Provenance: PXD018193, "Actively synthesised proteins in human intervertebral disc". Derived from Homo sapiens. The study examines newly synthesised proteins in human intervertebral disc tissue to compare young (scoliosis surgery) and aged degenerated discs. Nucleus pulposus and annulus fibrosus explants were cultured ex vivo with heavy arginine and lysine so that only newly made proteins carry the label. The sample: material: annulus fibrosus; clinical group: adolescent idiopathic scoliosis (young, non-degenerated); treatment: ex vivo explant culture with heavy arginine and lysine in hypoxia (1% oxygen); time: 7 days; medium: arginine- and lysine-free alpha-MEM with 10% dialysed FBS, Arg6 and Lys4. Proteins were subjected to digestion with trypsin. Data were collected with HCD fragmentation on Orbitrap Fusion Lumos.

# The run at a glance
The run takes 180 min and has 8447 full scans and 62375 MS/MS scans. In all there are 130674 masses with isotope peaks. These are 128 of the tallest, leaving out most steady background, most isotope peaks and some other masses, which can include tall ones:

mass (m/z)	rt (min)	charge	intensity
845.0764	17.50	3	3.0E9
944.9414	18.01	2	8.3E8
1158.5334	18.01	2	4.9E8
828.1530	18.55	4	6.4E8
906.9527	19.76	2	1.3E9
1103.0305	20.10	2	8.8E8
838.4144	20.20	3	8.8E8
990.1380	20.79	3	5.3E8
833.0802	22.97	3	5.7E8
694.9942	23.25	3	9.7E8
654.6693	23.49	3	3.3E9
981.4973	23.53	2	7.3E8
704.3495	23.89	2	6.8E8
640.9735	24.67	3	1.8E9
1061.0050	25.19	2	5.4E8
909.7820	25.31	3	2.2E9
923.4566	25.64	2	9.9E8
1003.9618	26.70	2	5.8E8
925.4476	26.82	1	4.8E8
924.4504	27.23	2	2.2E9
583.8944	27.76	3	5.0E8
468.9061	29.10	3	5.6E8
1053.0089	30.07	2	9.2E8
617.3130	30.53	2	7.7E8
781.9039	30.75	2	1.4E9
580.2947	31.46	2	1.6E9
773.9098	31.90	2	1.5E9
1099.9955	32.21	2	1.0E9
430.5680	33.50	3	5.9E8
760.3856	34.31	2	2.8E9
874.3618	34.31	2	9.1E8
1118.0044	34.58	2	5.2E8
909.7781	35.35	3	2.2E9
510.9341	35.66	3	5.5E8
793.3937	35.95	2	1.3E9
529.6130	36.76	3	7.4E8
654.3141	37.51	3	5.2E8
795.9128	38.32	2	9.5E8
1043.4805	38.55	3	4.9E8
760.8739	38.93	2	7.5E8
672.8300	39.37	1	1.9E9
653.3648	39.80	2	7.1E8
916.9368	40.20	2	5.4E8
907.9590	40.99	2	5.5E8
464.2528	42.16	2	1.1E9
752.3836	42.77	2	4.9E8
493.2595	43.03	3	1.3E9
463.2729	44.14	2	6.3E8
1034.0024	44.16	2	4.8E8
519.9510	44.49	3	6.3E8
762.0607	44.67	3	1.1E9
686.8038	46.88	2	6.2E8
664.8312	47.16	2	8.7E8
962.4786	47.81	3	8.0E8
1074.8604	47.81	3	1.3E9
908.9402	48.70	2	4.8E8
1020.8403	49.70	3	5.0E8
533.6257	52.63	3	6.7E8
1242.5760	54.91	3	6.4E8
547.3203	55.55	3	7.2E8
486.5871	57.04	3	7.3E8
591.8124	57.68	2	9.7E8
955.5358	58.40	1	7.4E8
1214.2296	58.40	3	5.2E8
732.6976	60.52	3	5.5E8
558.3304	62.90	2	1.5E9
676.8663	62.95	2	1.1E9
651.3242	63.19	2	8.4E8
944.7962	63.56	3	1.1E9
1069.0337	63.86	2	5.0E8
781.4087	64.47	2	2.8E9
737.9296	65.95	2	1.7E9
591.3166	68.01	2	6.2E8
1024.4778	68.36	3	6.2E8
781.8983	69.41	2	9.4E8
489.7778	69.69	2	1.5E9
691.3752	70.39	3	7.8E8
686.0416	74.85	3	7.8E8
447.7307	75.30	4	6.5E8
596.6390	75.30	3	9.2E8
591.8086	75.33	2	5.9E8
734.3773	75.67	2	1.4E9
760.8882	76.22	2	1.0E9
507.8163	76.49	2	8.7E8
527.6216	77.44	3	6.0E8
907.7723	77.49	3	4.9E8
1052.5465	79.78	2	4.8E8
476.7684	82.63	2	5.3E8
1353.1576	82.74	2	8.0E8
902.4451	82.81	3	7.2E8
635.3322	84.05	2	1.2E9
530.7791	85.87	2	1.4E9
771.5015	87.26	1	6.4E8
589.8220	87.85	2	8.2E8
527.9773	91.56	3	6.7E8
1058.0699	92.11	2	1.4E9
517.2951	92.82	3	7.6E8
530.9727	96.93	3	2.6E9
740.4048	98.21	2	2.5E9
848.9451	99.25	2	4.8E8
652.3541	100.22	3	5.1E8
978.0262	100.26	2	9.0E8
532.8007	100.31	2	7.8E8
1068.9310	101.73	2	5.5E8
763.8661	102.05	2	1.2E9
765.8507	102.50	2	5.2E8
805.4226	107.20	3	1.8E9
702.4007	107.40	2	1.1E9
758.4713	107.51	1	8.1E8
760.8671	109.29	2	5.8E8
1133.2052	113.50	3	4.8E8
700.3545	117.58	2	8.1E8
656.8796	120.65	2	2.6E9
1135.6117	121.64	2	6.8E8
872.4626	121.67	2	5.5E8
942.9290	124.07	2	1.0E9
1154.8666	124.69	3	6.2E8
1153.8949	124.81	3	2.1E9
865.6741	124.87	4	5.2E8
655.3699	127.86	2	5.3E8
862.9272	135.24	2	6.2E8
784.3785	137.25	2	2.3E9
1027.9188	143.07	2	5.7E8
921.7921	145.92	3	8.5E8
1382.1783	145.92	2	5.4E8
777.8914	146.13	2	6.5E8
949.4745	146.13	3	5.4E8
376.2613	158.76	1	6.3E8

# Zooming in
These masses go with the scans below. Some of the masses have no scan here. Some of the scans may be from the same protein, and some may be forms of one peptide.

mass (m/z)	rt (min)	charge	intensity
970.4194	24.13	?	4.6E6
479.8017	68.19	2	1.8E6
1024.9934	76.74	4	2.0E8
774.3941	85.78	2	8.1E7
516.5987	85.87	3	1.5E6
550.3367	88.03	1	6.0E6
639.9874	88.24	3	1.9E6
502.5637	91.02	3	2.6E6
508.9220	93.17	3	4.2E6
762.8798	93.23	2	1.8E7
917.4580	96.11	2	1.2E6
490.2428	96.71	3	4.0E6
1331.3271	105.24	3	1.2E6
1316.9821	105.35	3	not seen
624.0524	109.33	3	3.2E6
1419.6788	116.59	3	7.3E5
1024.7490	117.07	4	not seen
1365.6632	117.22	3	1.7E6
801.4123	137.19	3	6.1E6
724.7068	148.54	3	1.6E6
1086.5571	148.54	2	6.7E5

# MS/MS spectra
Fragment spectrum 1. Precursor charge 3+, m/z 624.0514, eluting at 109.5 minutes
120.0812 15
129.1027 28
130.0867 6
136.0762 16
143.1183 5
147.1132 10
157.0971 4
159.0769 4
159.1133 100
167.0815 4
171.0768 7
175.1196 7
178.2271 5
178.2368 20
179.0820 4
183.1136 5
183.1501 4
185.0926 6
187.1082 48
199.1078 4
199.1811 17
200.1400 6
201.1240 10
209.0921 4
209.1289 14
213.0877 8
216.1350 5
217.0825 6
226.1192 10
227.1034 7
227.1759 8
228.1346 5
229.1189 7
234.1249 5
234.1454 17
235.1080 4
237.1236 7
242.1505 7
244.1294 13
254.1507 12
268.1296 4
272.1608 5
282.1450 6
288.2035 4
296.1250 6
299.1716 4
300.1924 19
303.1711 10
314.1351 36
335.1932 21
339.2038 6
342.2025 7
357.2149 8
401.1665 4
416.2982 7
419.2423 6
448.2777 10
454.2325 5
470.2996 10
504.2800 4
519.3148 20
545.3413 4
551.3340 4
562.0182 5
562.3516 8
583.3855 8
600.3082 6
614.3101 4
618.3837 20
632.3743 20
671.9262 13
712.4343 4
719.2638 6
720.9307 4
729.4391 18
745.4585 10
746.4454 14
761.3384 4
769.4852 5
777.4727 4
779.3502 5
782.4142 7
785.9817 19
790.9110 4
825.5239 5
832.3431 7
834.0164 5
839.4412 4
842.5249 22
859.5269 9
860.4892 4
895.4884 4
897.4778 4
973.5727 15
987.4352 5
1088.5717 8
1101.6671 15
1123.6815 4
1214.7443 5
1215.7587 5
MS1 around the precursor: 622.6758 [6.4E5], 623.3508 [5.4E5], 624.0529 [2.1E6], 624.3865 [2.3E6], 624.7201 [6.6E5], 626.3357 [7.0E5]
Peak labels:
y1	147.1132
y2	234.1454
y3	335.1932
y4	448.2777
y5	519.3148
y6	618.3837
y7	746.4454
y8	859.5269
y9	973.5727
y10	1101.6671
y10²⁺	551.3340
y11	1214.7443
y12²⁺	671.9262
y13²⁺	729.4391
y14²⁺	785.9817
y15²⁺	842.5249
y15³⁺	562.0182
b2	187.1082
b3	300.1924
b7	769.4852
y1-H2O	129.1027
y1-NH3	130.0867
y2-H2O	216.1350
y13-NH3²⁺	720.9307
y14-NH3²⁺	777.4727
y15-NH3²⁺	834.0164
a2	159.1133
internal-LL-CO	199.1811
internal-NL-CO	200.1400
internal-LD-CO	201.1240
internal-LL	227.1759
internal-NL	228.1346
internal-LD	229.1189
internal-LQ	242.1505
internal-DK	244.1294
internal-QVA	299.1716
internal-LLD	342.2025
internal-LDK	357.2149
internal-LLDK	470.2996
y15³⁺ M+1	562.3516
Ranked matches:
- SVLLDKIKNLQVALTSK (confidence 99%)

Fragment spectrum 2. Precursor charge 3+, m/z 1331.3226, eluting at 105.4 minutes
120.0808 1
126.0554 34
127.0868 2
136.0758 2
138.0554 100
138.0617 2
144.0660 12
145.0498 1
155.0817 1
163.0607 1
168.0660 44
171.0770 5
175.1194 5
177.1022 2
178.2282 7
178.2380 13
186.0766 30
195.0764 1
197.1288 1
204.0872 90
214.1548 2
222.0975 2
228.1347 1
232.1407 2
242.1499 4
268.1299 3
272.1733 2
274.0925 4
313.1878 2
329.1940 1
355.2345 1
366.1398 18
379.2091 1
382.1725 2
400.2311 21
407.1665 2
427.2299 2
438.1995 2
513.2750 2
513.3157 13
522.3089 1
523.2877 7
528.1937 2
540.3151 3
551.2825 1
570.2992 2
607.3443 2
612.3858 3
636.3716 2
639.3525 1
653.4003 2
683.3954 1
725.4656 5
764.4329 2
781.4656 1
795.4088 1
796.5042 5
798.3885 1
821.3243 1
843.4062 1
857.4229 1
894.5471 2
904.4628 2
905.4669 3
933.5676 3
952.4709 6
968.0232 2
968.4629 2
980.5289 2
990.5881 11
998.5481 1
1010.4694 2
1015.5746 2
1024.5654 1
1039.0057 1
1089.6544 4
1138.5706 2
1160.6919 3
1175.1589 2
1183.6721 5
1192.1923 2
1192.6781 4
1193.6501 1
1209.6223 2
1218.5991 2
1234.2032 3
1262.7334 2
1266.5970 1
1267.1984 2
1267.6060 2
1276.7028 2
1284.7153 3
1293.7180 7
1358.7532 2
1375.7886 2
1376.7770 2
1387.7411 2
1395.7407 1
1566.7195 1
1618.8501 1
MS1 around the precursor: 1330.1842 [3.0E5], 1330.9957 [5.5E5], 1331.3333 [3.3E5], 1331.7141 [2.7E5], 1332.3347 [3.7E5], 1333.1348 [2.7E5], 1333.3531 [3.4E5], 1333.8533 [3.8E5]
Peak labels:
y1	175.1194
y2	232.1407
y4	400.2311
y5	513.3157
y6	612.3858
y7	725.4656
y8	796.5042
y9	933.5676
y10	990.5881
y11	1089.6544
y12	1160.6919
y14	1375.7886
b2	242.1499
b3	355.2345
b5	540.3151
b6	653.4003
b7	781.4656
b8	894.5471
y14-NH3	1358.7532
b5-H2O	522.3089
b5-NH3	523.2877
b6-NH3	636.3716
b7-NH3	764.4329
b12-H2O	1276.7028
a2	214.1548
HexNAc fragment	138.0554
HexNAc fragment	144.0660
HexNAc-2H2O	168.0660
HexNAc-H2O	186.0766
HexNAc	204.0872
HexHexNAc	366.1398
Hex2HexNAc	528.1937
Y0²⁺	1192.1923
Y1²⁺	1293.7180
internal-IN	228.1347
internal-ALQ	313.1878
internal-GHAL	379.2091
internal-NALQ	427.2299
Ranked matches:
- QLINALQINNTAVGHALVLPAGR, glycosylated (about 1607 Da of glycan, composition uncertain), taking the precursor as the M+2 isotope peak (confidence 90%)

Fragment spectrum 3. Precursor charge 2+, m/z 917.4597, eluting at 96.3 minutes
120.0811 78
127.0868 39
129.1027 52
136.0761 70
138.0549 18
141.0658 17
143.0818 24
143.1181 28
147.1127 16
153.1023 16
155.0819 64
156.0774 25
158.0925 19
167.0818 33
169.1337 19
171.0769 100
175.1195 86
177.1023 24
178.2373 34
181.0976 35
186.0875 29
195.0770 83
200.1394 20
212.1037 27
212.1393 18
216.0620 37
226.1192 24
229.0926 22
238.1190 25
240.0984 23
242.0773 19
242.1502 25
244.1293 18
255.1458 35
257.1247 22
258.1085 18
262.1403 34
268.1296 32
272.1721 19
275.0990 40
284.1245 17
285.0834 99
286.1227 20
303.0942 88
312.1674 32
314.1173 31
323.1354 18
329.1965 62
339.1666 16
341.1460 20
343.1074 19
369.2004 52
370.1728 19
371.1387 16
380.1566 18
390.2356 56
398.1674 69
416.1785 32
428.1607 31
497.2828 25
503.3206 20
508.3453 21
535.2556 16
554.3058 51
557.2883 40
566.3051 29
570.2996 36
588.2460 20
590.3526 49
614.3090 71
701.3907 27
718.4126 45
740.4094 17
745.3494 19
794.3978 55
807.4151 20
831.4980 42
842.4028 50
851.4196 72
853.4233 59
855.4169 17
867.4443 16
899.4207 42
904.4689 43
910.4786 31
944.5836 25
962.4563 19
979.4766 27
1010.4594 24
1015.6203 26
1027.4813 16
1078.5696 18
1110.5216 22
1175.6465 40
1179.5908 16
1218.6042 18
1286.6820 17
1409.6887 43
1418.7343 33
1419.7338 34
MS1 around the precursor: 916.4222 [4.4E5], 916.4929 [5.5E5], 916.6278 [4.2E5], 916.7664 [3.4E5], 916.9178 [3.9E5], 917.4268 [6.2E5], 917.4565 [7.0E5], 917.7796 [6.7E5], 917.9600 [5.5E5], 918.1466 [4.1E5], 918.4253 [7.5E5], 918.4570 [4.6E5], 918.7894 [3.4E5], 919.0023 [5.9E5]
Peak labels:
y1	147.1127
y2	262.1403
y3	390.2356
y4	503.3206
y5	590.3526
y6	718.4126
y7	831.4980
y8	944.5836
y9	1015.6203
y10	1175.6465
y12	1418.7343
y15²⁺	867.4443
b2	216.0620
b3	303.0942
b4	416.1785
y1-H2O	129.1027
y2-H2O	244.1293
y6-NH3	701.3907
y11-NH3	1286.6820
b3-H2O	285.0834
b4-H2O	398.1674
a3	275.0990
y12 M+1	1419.7338
Ranked matches:
- (carb)-GDSIDQC(cam)ALIQSIKDK (confidence 90%)

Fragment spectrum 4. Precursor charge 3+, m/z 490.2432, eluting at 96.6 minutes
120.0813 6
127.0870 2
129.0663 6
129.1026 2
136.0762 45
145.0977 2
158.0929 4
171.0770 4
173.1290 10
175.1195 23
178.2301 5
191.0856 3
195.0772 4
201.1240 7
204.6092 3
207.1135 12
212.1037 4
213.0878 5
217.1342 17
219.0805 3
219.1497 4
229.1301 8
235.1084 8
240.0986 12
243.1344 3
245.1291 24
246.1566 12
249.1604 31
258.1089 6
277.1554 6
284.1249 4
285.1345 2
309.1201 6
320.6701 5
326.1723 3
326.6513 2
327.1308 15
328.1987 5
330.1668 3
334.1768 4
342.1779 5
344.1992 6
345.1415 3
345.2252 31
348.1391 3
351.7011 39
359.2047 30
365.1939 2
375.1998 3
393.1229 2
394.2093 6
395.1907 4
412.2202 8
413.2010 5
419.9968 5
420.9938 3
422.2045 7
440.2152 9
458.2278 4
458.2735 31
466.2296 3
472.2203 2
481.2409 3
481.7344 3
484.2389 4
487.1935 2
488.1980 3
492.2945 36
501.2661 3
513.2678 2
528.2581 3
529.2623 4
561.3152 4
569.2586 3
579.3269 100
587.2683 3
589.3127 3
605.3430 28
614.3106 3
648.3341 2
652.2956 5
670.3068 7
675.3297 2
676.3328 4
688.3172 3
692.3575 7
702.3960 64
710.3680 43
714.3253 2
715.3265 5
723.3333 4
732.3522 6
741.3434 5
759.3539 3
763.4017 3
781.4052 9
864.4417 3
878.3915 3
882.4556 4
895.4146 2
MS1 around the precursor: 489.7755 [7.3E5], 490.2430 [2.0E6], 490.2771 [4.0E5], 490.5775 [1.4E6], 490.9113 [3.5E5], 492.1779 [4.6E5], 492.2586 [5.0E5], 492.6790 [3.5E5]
Peak labels:
y1	175.1195
y2	246.1566
y3	345.2252
y4	492.2945
y5	579.3269
y6	710.3680
y7	781.4052
y8	882.4556
b2	258.1089
b3	345.1415
b4	458.2278
b5	587.2683
b6	688.3172
b7	759.3539
y1-NH3	158.0929
y2-NH3	229.1301
y3-NH3	328.1987
y5-H2O	561.3152
y6-H2O	692.3575
y7-H2O	763.4017
y8-H2O	864.4417
b2-H2O	240.0986
b3-H2O	327.1308
b4-H2O	440.2152
b5-H2O	569.2586
b6-H2O	670.3068
b7-H2O	741.3434
p-H2O³⁺	484.2389
internal-SL-CO	173.1290
internal-MS-CO	191.0856
internal-SL	201.1240
internal-SF-CO	207.1135
internal-MS	219.0805
internal-SF	235.1084
internal-LE	243.1344
internal-SLE	330.1668
internal-SFV	334.1768
immonium F	120.0813
Ranked matches:
- Q(deam)QSLETAMSFVAR (confidence 80%)
- QQ(deam)SLETAMSFVAR (confidence 20%)
Too few site-determining ions to place the modification firmly.

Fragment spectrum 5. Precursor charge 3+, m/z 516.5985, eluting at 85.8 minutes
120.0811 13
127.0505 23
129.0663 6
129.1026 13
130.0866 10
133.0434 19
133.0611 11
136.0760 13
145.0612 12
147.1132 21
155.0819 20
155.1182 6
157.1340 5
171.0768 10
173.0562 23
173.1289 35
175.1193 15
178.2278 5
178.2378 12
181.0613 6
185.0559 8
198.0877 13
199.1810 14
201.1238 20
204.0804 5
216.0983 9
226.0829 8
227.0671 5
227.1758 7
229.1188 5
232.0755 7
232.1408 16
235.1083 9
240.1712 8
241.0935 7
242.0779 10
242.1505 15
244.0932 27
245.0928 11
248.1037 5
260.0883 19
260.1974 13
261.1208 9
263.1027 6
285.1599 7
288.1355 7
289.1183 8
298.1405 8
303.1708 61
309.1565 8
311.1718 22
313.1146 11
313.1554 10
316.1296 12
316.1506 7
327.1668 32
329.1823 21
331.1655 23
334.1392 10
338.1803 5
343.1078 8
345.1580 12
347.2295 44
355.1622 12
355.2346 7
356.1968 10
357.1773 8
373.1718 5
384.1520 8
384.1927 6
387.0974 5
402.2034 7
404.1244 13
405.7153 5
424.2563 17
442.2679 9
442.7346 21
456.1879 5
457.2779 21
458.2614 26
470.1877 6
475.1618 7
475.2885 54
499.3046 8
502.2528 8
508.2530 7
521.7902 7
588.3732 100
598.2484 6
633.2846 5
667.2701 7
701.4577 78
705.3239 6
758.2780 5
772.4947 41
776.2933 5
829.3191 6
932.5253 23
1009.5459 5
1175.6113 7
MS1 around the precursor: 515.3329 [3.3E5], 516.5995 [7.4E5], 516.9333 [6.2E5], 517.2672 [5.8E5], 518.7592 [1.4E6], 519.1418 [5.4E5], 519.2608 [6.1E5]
Peak labels:
y1	147.1132
y2	260.1974
y3	347.2295
y4	475.2885
y5	588.3732
y6	701.4577
y7	772.4947
y8	932.5253
y10	1175.6113
b2	173.0562
b3	260.0883
b4	373.1718
b7	776.2933
y1-H2O	129.1026
y1-NH3	130.0866
y4-H2O	457.2779
y4-NH3	458.2614
y9-H2O²⁺	521.7902
b3-H2O	242.0779
b4-H2O	355.1622
b5-H2O	470.1877
b6-H2O	598.2484
b7-H2O	758.2780
b8-H2O	829.3191
a2	145.0612
internal-DSI-H2O	298.1405
internal-IQS-H2O	311.1718
internal-DSI	316.1506
internal-IQS	329.1823
internal-C(cam)AL	345.1580
internal-LIQ	355.2346
internal-IDQ	357.1773
internal-DQC(cam)	404.1244
internal-LIQS	442.2679
internal-DQC(cam)A	475.1618
immonium C(cam)	133.0434
Ranked matches:
- GDSIDQC(cam)ALIQSIK (confidence 99%)

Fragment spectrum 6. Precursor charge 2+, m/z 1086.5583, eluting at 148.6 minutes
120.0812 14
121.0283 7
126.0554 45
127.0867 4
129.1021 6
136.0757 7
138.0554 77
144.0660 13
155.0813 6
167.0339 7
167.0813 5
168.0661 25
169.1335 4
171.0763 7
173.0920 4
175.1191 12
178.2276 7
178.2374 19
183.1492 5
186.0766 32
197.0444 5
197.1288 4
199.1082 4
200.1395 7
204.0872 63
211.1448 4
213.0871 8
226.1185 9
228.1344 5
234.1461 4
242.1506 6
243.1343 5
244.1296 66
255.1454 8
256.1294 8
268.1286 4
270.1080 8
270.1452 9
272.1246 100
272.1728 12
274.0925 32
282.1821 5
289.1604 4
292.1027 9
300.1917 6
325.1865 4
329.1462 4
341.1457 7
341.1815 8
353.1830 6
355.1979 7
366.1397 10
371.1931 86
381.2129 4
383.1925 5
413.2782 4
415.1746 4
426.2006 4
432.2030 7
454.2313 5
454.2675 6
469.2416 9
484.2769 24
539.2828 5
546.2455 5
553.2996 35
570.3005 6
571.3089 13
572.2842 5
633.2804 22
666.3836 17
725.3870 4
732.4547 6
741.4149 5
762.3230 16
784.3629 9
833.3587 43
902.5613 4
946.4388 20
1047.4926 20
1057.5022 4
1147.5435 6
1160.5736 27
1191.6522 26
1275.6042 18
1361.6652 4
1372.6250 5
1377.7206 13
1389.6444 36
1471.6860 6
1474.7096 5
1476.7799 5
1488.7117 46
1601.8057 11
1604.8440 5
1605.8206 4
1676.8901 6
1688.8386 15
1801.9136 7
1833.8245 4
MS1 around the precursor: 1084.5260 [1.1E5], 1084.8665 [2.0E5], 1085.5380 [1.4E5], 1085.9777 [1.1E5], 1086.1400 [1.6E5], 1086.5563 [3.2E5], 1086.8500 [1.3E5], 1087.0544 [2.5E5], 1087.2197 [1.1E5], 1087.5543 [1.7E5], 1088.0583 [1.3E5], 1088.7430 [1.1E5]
Peak labels:
y1	175.1191
y2	272.1728
y3	432.2030
y4	546.2455
y5	633.2804
y6	762.3230
y7	833.3587
y8	946.4388
y9	1047.4926
y10	1160.5736
y11	1275.6042
y12	1389.6444
y13	1488.7117
y14	1601.8057
y15	1688.8386
y16	1801.9136
b2	272.1246
b3	371.1931
b4	484.2769
b5	571.3089
y2-NH3	255.1454
y3-NH3	415.1746
y12-NH3	1372.6250
y13-NH3	1471.6860
b3-H2O	353.1830
b5-H2O	553.2996
b6-H2O	666.3836
a2	244.1296
internal-VLS-H2O	282.1821
internal-VLS	300.1917
internal-VND	329.1462
internal-VLSI	413.2782
Ranked matches:
- (cam)-DVVLSIVNDLTIAESNC(cam)PR (confidence 65%)
- something else (confidence 35%)

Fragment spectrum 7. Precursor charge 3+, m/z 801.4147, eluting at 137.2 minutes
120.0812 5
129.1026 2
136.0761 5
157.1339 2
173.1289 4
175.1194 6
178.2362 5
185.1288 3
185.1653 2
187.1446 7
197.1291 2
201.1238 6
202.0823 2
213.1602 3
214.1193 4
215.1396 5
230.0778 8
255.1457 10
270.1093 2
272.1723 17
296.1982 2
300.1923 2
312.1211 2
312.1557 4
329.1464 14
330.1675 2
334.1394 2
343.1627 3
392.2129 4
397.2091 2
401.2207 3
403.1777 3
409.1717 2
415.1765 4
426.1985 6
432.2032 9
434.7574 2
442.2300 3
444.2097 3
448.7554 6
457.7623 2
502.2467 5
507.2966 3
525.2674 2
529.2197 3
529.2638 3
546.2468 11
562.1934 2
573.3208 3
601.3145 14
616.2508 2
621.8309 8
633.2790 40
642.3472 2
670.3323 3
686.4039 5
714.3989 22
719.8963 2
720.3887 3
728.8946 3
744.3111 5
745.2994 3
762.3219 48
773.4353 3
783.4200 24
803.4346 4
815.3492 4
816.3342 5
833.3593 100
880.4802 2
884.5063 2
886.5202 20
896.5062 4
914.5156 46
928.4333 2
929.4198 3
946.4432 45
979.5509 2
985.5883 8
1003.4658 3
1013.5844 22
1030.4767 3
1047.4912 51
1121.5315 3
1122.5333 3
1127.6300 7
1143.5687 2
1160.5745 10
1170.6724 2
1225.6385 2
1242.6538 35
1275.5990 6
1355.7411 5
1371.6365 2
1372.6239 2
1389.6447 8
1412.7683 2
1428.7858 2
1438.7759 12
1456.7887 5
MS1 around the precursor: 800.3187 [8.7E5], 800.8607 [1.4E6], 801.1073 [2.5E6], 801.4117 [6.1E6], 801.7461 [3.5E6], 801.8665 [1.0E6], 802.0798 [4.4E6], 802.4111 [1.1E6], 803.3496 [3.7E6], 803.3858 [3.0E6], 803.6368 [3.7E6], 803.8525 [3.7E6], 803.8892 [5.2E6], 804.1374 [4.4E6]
Peak labels:
y1	175.1194
y2	272.1723
y3	432.2032
y4	546.2468
y5	633.2790
y6	762.3219
y7	833.3593
y8	946.4432
y9	1047.4912
y10	1160.5745
y11	1275.5990
y12	1389.6447
b3	403.1777
b4	502.2467
b5	601.3145
b6	714.3989
b7²⁺	401.2207
b8	914.5156
b8²⁺	457.7623
b9	1013.5844
b9²⁺	507.2966
b10	1127.6300
b11	1242.6538
b11²⁺	621.8309
b12	1355.7411
b13	1456.7887
b13²⁺	728.8946
y2-NH3	255.1457
y3-NH3	415.1765
y4-NH3	529.2197
y5-NH3	616.2508
y6-H2O	744.3111
y6-NH3	745.2994
y7-H2O	815.3492
y7-NH3	816.3342
y8-H2O	928.4333
y8-NH3	929.4198
y12-H2O	1371.6365
y12-NH3	1372.6239
b7-H2O	783.4200
b7-H2O²⁺	392.2129
b8-H2O	896.5062
b8-H2O²⁺	448.7554
b11-NH3	1225.6385
b13-H2O	1438.7759
b13-H2O²⁺	719.8963
b13-NH3²⁺	720.3887
a5	573.3208
a6	686.4039
a8	886.5202
a9	985.5883
a13	1428.7858
internal-IA-CO	157.1339
internal-LS-CO	173.1289
internal-IA	185.1288
internal-VL-CO	185.1653
internal-LT-CO	187.1446
internal-LT-H2O	197.1291
internal-LS	201.1238
internal-SN	202.0823
internal-VL	213.1602
internal-VN	214.1193
internal-LT	215.1396
internal-ND	230.0778
internal-VLS	300.1923
internal-DLT-H2O	312.1557
internal-VND	329.1464
internal-DLT	330.1675
internal-NDL	343.1627
internal-IVND	442.2300
internal-NDLT	444.2097
Ranked matches:
- MRDVVLSIVNDLTIAESNC(cam)PR (confidence 99%)

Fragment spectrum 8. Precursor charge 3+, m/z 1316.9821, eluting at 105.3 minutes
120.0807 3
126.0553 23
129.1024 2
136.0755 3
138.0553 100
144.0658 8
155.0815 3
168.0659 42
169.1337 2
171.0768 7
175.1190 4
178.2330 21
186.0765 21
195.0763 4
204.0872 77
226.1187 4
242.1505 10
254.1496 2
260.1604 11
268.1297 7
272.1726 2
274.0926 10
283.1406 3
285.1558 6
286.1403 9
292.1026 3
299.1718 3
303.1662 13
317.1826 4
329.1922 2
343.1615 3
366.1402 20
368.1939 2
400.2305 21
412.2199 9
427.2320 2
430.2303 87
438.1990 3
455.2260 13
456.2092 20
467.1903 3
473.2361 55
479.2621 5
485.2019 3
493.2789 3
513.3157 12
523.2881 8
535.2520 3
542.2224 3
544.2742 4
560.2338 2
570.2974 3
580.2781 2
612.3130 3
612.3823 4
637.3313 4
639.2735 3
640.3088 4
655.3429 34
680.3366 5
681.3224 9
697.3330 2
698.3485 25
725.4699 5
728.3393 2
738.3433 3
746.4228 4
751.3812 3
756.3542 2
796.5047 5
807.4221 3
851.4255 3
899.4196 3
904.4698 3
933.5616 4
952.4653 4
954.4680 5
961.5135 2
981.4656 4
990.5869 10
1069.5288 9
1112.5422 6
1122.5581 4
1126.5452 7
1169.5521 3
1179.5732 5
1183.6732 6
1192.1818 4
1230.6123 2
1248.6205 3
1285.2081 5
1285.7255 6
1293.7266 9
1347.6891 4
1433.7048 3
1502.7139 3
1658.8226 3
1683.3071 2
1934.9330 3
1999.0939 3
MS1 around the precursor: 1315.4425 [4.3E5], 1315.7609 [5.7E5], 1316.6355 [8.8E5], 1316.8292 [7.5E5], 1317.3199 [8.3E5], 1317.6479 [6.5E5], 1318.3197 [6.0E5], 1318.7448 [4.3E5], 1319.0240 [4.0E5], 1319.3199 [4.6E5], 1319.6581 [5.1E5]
Peak labels:
y1	175.1190
y4	400.2305
y5	513.3157
y6	612.3823
y7	725.4699
y8	796.5047
y9	933.5616
y10	990.5869
b2	242.1505
b5-NH3	523.2881
HexNAc fragment	138.0553
HexNAc fragment	144.0658
HexNAc-2H2O	168.0659
HexNAc-H2O	186.0765
HexNAc	204.0872
HexHexNAc	366.1402
Y0²⁺	1192.1818
Y1²⁺	1293.7266
internal-PAG	226.1187
internal-INA	299.1718
internal-NALQ	427.2320
Ranked matches:
- QLINALQINNTAVGHALVLPAGR carrying about 1566 Da of N-glycan of unsettled composition (confidence 90%)

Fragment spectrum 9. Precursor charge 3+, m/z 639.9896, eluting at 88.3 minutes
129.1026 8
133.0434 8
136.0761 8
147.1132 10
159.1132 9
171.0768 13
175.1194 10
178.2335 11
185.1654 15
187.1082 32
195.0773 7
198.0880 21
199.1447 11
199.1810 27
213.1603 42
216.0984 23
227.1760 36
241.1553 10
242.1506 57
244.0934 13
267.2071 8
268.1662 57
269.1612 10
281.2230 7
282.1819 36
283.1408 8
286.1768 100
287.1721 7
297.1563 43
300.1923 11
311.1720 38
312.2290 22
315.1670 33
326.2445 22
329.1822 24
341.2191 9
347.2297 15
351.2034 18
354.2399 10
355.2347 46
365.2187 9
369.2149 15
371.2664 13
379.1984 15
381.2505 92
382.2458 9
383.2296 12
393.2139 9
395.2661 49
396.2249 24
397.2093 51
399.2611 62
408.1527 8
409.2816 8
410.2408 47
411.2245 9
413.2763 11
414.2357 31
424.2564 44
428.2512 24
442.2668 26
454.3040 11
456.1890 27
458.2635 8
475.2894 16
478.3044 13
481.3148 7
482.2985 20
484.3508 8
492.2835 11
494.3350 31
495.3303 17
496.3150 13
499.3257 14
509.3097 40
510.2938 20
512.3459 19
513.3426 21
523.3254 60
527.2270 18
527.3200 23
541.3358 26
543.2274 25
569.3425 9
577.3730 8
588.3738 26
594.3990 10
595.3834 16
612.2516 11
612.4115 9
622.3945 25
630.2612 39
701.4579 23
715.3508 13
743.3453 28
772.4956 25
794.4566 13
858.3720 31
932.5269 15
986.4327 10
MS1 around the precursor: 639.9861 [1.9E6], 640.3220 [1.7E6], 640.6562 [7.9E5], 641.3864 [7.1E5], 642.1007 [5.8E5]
Relative to scan 5, the neutral mass is about 370.17 Da heavier. Recurring here: that scan's y1, y3, y4, y5, y6, y7 and y8. Moved by the same mass: scan 5's b2 to 543.2274 (b5 here), b3 to 630.2612 (b6 here), b4 to 743.3453 (b7 here).
Peak labels:
y1	147.1132
y3	347.2297
y4	475.2894
y5	588.3738
y6	701.4579
y7	772.4956
y8	932.5269
b5	543.2274
b6	630.2612
b7	743.3453
b8	858.3720
b9	986.4327
y1-H2O	129.1026
y4-NH3	458.2635
y5-NH3²⁺	286.1768
b6-H2O	612.2516
a7	715.3508
immonium C(cam)	133.0434
Ranked matches:
- (carb)-GNRGDSIDQC(cam)ALIQSIK (confidence 75%)
- something else (confidence 25%)

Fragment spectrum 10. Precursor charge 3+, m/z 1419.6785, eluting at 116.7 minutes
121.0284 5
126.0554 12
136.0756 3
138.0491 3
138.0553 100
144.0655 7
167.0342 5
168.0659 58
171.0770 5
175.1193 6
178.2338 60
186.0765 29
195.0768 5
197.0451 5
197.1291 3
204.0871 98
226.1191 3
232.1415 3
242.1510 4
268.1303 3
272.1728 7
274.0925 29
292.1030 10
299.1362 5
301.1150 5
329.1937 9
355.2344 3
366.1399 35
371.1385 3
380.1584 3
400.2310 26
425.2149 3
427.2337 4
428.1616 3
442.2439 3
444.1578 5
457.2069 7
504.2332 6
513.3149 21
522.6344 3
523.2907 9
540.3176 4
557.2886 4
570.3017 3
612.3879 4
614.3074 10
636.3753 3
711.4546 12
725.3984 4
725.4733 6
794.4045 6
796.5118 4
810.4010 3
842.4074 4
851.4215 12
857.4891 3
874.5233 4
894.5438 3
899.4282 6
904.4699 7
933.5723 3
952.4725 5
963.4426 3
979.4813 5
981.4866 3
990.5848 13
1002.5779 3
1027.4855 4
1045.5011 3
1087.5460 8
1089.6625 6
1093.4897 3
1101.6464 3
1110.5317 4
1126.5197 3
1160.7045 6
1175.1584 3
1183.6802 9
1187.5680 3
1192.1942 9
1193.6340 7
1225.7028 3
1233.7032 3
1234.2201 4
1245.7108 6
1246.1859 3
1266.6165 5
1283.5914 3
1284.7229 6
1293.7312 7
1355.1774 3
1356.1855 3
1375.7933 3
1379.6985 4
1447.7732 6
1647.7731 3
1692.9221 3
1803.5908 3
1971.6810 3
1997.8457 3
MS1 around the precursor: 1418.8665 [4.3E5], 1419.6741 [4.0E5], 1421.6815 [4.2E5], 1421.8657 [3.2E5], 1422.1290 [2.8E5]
Peak labels:
y1	175.1193
y2	232.1415
y4	400.2310
y5	513.3149
y6	612.3879
y7	725.4733
y8	796.5118
y9	933.5723
y10	990.5848
y11	1089.6625
y12	1160.7045
y14	1375.7933
b2	242.1510
b3	355.2344
b5	540.3176
b8	894.5438
y17-NH3²⁺	857.4891
b5-NH3	523.2907
b6-NH3	636.3753
HexNAc fragment	138.0553
HexNAc fragment	144.0655
HexNAc-2H2O	168.0659
HexNAc-H2O	186.0765
HexNAc	204.0871
NeuAc-H2O	274.0925
NeuAc	292.1030
HexHexNAc	366.1399
Y0²⁺	1192.1942
Y1²⁺	1293.7312
internal-PAG	226.1191
internal-NALQ	427.2337
Ranked matches:
- QLINALQIN(HexNAc3Hex6NeuAc1)NTAVGHALVLPAGR selected as M+1 (confidence 90%)

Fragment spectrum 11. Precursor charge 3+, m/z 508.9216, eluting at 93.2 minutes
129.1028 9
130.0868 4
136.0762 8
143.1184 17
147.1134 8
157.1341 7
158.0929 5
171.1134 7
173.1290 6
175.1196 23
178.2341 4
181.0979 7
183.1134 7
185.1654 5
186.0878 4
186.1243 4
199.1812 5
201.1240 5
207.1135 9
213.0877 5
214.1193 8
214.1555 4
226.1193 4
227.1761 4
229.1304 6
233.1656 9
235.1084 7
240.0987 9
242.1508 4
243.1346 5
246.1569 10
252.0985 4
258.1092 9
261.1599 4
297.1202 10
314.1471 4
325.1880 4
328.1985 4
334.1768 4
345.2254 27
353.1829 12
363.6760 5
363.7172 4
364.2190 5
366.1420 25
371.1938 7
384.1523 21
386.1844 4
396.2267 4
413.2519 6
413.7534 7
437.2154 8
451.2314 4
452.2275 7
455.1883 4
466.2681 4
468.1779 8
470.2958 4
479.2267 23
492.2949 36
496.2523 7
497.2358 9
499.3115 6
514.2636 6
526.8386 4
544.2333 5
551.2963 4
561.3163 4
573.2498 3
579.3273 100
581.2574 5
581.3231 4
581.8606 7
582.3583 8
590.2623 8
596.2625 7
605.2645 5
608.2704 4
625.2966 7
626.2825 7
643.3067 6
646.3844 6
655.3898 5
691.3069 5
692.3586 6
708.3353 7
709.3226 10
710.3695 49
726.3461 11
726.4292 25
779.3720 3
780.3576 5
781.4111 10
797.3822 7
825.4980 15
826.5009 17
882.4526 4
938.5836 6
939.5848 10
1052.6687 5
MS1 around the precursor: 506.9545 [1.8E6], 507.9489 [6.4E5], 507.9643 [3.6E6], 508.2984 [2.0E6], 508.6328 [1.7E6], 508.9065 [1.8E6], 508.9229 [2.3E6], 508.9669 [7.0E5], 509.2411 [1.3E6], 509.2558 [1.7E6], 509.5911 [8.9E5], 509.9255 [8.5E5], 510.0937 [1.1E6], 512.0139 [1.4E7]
Peak labels:
y1	175.1196
y2	246.1569
y3	345.2254
y4	492.2949
y5	579.3273
y6	710.3695
y7	781.4111
y8	882.4526
b1	186.0878
b2	314.1471
b4	514.2636
b5	643.3067
y2-NH3	229.1304
y3-NH3	328.1985
y5-H2O	561.3163
y6-H2O	692.3586
b2-NH3	297.1202
b3-NH3	384.1523
b4-H2O	496.2523
b4-NH3	497.2358
b5-H2O	625.2966
b5-NH3	626.2825
b6-H2O	726.3461
b7-H2O	797.3822
a1	158.0929
internal-VA-CO	143.1184
internal-VA	171.1134
internal-SL-CO	173.1290
internal-SL-H2O	183.1134
internal-SL	201.1240
internal-SF-CO	207.1135
internal-SF	235.1084
internal-LE	243.1346
internal-SFV	334.1768
Ranked matches:
- (cam)-QQSLETAMSFVAR (confidence 85%)
- something else (confidence 15%)

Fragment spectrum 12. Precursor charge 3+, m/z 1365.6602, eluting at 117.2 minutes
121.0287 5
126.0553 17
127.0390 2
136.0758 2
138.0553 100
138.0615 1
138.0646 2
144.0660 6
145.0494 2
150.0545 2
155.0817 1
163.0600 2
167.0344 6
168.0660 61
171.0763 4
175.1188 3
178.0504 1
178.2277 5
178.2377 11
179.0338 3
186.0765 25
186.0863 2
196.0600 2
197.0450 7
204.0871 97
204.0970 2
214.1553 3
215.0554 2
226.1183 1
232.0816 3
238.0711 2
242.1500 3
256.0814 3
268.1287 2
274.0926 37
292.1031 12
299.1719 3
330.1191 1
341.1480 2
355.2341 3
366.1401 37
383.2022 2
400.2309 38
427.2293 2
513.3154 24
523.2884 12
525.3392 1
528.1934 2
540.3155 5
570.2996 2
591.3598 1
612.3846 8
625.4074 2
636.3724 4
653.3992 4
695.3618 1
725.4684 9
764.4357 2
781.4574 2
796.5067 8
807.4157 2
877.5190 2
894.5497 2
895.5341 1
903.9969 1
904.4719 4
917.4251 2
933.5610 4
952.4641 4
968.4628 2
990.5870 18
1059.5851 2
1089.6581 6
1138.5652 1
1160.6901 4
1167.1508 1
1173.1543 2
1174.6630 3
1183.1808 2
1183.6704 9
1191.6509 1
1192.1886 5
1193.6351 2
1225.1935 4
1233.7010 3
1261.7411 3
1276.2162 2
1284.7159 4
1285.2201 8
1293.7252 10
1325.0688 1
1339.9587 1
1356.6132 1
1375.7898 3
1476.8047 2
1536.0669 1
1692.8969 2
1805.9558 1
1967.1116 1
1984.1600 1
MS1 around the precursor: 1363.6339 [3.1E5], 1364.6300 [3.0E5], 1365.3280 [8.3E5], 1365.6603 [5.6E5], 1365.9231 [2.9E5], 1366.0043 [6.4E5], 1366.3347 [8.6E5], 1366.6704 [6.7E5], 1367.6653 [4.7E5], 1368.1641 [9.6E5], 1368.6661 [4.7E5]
Peak labels:
y1	175.1188
y4	400.2309
y5	513.3154
y6	612.3846
y7	725.4684
y8	796.5067
y9	933.5610
y10	990.5870
y11	1089.6581
y12	1160.6901
y13	1261.7411
y14	1375.7898
b2	242.1500
b3	355.2341
b5	540.3155
b6	653.3992
b7	781.4574
b8	894.5497
y4-NH3	383.2022
b5-NH3	523.2884
b6-NH3	636.3724
b7-NH3	764.4357
b8-NH3	877.5190
b19-NH3	1967.1116
a2	214.1553
a6	625.4074
HexNAc fragment	138.0553
HexNAc fragment	144.0660
HexNAc-2H2O	168.0660
HexNAc-H2O	186.0765
HexNAc	204.0871
NeuAc-H2O	274.0926
NeuAc	292.1031
HexHexNAc	366.1401
Hex2HexNAc	528.1934
Y0²⁺	1192.1886
Y1²⁺	1293.7252
internal-NA	186.0863
internal-PAG	226.1183
internal-INA	299.1719
internal-NALQ	427.2293
Ranked matches:
- QLINALQIN(HexNAc3Hex5NeuAc1)NTAVGHALVLPAGR selected as M+1 (confidence 90%)

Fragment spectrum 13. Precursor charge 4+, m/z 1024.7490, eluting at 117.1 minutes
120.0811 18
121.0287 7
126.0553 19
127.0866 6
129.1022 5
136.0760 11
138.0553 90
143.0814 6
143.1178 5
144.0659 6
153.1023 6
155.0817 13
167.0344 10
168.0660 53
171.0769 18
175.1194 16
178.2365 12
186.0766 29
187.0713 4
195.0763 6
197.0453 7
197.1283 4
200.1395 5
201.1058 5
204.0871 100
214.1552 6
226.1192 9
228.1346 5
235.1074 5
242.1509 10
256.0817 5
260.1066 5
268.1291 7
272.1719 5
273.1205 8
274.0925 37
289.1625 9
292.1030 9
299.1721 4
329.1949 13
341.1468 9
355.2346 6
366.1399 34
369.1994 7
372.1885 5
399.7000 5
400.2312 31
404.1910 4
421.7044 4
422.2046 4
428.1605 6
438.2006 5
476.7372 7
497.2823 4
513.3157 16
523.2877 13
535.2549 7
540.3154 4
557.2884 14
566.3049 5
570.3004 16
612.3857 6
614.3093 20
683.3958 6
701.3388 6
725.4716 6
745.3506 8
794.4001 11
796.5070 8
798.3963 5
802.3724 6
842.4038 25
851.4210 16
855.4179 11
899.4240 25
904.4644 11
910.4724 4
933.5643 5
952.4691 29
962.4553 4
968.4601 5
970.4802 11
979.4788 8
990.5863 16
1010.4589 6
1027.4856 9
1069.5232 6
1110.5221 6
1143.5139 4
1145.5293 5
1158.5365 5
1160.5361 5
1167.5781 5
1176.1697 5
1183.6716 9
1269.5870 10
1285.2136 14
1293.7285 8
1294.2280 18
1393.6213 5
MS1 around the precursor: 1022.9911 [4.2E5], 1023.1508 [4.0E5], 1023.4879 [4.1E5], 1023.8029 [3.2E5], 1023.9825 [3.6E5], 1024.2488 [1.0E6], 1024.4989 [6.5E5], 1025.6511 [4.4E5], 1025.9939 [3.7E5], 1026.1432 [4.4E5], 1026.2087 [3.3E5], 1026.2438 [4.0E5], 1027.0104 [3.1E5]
Peak labels: none
Ranked matches: unassigned

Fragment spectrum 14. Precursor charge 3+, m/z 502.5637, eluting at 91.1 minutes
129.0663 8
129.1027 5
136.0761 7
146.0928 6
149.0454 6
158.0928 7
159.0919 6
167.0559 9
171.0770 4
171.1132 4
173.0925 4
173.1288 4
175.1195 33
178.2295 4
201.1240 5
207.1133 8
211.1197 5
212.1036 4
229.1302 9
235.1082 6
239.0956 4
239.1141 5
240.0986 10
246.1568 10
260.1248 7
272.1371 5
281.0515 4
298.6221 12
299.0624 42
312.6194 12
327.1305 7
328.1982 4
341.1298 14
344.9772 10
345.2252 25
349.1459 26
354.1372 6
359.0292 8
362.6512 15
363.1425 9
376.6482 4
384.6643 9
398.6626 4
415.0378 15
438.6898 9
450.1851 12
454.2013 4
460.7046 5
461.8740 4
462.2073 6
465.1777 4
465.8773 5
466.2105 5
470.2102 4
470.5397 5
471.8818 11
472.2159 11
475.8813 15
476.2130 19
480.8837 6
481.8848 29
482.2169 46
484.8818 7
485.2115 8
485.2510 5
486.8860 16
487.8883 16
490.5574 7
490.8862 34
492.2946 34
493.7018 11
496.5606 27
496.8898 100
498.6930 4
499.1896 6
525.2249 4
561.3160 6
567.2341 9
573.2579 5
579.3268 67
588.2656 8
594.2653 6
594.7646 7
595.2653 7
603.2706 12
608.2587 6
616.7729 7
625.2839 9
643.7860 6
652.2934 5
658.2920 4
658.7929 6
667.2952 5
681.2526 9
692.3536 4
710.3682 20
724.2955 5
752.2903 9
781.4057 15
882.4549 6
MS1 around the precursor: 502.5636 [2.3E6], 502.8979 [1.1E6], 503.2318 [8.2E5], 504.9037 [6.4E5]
Against scan 11, this peptide measures about 19.07 Da lighter. The peaks in common include scan 11's y1, y2, y3, y4, y5, y6, y7 and y8.
Peak labels:
y1	175.1195
y2	246.1568
y3	345.2252
y4	492.2946
y5	579.3268
y6	710.3682
y7	781.4057
y8	882.4549
y9²⁺	525.2249
y11²⁺	625.2839
y1-NH3	158.0928
y3-NH3	328.1982
y5-H2O	561.3160
y6-H2O	692.3536
y10-NH3²⁺	573.2579
y11-NH3²⁺	616.7729
b2-H2O	239.1141
b2-NH3	240.0986
b3-NH3	327.1305
a2	229.1302
p-H2O³⁺	496.5606
p-NH3³⁺	496.8898
Ranked matches:
- QQSLETAMSFVAR with a calcium ion in place of two protons (+37.947 Da); the site is not settled (confidence 90%)

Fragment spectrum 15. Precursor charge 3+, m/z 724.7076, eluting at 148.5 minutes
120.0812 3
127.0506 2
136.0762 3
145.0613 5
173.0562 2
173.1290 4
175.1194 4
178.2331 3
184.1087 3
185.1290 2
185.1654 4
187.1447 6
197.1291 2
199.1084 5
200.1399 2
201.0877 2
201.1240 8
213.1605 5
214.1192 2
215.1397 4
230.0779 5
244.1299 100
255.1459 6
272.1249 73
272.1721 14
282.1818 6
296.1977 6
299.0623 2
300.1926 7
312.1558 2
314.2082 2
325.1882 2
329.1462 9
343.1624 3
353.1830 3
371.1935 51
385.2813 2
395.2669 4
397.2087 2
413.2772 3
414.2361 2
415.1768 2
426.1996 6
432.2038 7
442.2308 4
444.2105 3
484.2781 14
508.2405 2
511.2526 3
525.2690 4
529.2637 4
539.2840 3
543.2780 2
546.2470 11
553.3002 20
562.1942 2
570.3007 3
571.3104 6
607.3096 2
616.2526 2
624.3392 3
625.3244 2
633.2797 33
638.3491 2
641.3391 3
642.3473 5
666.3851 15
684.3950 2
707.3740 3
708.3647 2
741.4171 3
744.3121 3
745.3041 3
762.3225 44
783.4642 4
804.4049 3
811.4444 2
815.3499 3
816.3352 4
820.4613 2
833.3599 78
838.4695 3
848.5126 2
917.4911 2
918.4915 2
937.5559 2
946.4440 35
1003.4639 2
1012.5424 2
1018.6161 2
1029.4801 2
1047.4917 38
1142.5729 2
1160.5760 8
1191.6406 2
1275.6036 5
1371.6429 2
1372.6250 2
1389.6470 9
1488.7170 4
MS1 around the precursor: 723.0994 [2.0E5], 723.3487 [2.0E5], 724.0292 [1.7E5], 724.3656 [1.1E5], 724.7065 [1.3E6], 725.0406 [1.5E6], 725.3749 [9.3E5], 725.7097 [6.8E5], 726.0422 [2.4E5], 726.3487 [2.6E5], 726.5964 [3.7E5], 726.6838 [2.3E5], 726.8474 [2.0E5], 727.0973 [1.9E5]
Compared with scan 7, this peptide measures about 230.12 Da lighter. The peaks in common include scan 7's y5, y6, y7, y8, y9, y10, y11 and y12. Moved by the same mass: that scan's b3 to 173.0562 (b1 here), b4 to 272.1249 (b2 here), b5 to 371.1935 (b3 here), b6 to 484.2781 (b4 here), b8 to 684.3950 (b6 here).
Peak labels:
y1	175.1194
y2	272.1721
y3	432.2038
y4	546.2470
y5	633.2797
y6	762.3225
y7	833.3599
y8	946.4440
y9	1047.4917
y10	1160.5760
y11	1275.6036
y12	1389.6470
y13	1488.7170
b1	173.0562
b2	272.1249
b3	371.1935
b4	484.2781
b5	571.3104
b6	684.3950
b7	783.4642
b9	1012.5424
y2-NH3	255.1459
y3-NH3	415.1768
y5-NH3	616.2526
y6-H2O	744.3121
y7-H2O	815.3499
y7-NH3	816.3352
y9-H2O	1029.4801
y10-H2O	1142.5729
y12-H2O	1371.6429
y12-NH3	1372.6250
b3-H2O	353.1830
b5-H2O	553.3002
b6-H2O	666.3851
a1	145.0613
a2	244.1299
internal-LS-CO	173.1290
internal-IA	185.1290
internal-VL-CO	185.1654
internal-LT-CO	187.1447
internal-LT-H2O	197.1291
internal-AE	201.0877
internal-LS	201.1240
internal-VL	213.1605
internal-VN	214.1192
internal-LT	215.1397
internal-ND	230.0779
internal-VLS-H2O	282.1818
internal-LSI-H2O	296.1977
internal-VLS	300.1926
internal-LSI	314.2082
internal-VND	329.1462
internal-NDL	343.1624
internal-VLSI	413.2772
internal-SIVN	414.2361
internal-IVND	442.2308
internal-NDLT	444.2105
Ranked matches:
- (cam)-DVVLSIVNDLTIAESNC(cam)PR (confidence 85%)
- something else (confidence 15%)

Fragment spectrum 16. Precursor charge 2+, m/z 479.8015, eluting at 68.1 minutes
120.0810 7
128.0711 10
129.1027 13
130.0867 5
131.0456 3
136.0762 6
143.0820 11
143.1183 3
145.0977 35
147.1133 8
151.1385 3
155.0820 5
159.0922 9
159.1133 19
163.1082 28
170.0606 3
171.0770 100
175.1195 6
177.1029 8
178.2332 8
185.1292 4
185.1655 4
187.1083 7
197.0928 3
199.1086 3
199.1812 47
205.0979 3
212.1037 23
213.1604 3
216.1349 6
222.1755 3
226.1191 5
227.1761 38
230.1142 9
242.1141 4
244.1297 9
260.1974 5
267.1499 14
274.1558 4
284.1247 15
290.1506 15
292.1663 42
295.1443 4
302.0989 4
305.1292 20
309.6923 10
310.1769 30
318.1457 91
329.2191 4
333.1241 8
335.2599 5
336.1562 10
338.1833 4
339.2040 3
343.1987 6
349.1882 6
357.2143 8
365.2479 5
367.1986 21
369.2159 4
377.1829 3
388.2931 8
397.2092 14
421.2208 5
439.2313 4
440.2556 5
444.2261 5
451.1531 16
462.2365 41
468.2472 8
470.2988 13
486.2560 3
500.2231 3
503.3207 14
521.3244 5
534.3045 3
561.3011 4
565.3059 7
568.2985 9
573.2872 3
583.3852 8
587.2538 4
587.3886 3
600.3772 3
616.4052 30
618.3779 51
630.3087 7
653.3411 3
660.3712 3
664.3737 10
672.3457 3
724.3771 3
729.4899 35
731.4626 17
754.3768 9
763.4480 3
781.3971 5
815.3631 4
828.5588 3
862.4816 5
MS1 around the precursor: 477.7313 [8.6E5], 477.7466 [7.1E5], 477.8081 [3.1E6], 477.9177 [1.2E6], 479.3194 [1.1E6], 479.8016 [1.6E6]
Peak labels:
y1	147.1133
y2	260.1974
y3	388.2931
y4	503.3207
y5	616.4052
y6	729.4899
y6²⁺	365.2479
y7	828.5588
b1	131.0456
b2	230.1142
b3	343.1987
y1-H2O	129.1027
y1-NH3	130.0867
b2-H2O	212.1037
Ranked matches:
- (carb)-SVLLDKIK (confidence 40%)
- something else (confidence 60%)

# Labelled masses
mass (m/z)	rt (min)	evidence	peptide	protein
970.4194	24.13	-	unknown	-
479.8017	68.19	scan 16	(carb)-SVLLDKIK (only a guess)	COL6A3, if the peptide is right
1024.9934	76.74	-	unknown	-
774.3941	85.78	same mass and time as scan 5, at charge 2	GDSIDQC(cam)ALIQSIK	COL6A3
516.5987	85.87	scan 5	GDSIDQC(cam)ALIQSIK	COL6A3
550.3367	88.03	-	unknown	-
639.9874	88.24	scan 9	(carb)-GNRGDSIDQC(cam)ALIQSIK (uncertain)	COL6A3, if the peptide is right
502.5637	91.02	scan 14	QQSLETAMSFVAR + a calcium ion in place of two protons (+37.947 Da) (site open)	COL6A3
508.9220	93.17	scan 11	(cam)-QQSLETAMSFVAR	COL6A3
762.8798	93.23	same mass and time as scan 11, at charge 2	(cam)-QQSLETAMSFVAR	COL6A3
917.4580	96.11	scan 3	(carb)-GDSIDQC(cam)ALIQSIKDK	COL6A3
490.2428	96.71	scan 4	Q(deam)QSLETAMSFVAR (site uncertain)	COL6A3
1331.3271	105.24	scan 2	QLINALQINNTAVGHALVLPAGR carrying about 1607 Da of N-glycan of unsettled composition, taking the precursor as the M+2 isotope peak	COL6A3
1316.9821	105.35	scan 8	QLINALQINNTAVGHALVLPAGR plus an N-glycan near 1566 Da; its composition is open	COL6A3
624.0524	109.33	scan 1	SVLLDKIKNLQVALTSK	COL6A3
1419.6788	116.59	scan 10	QLINALQIN(HexNAc3Hex6NeuAc1)NTAVGHALVLPAGR selected as M+1	COL6A3
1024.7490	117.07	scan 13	unknown	-
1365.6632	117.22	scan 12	QLINALQIN(HexNAc3Hex5NeuAc1)NTAVGHALVLPAGR selected as M+1	COL6A3
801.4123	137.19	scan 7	MRDVVLSIVNDLTIAESNC(cam)PR	COL6A3
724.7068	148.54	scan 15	(cam)-DVVLSIVNDLTIAESNC(cam)PR	COL6A3
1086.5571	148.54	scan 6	(cam)-DVVLSIVNDLTIAESNC(cam)PR (uncertain)	COL6A3, if the peptide is right

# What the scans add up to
- Scans 1, 2, 3, 4, 5, 7, 8, 10, 11, 12, 14 and 15: 7 peptides of Collagen alpha-3(VI) chain (COL6A3, P12111). These scans cover residues 2371-2386, 2421-2441, 2467-2496 and 2550-2572 of its 3177 residues. Scans 6, 9 and 16 may belong here too.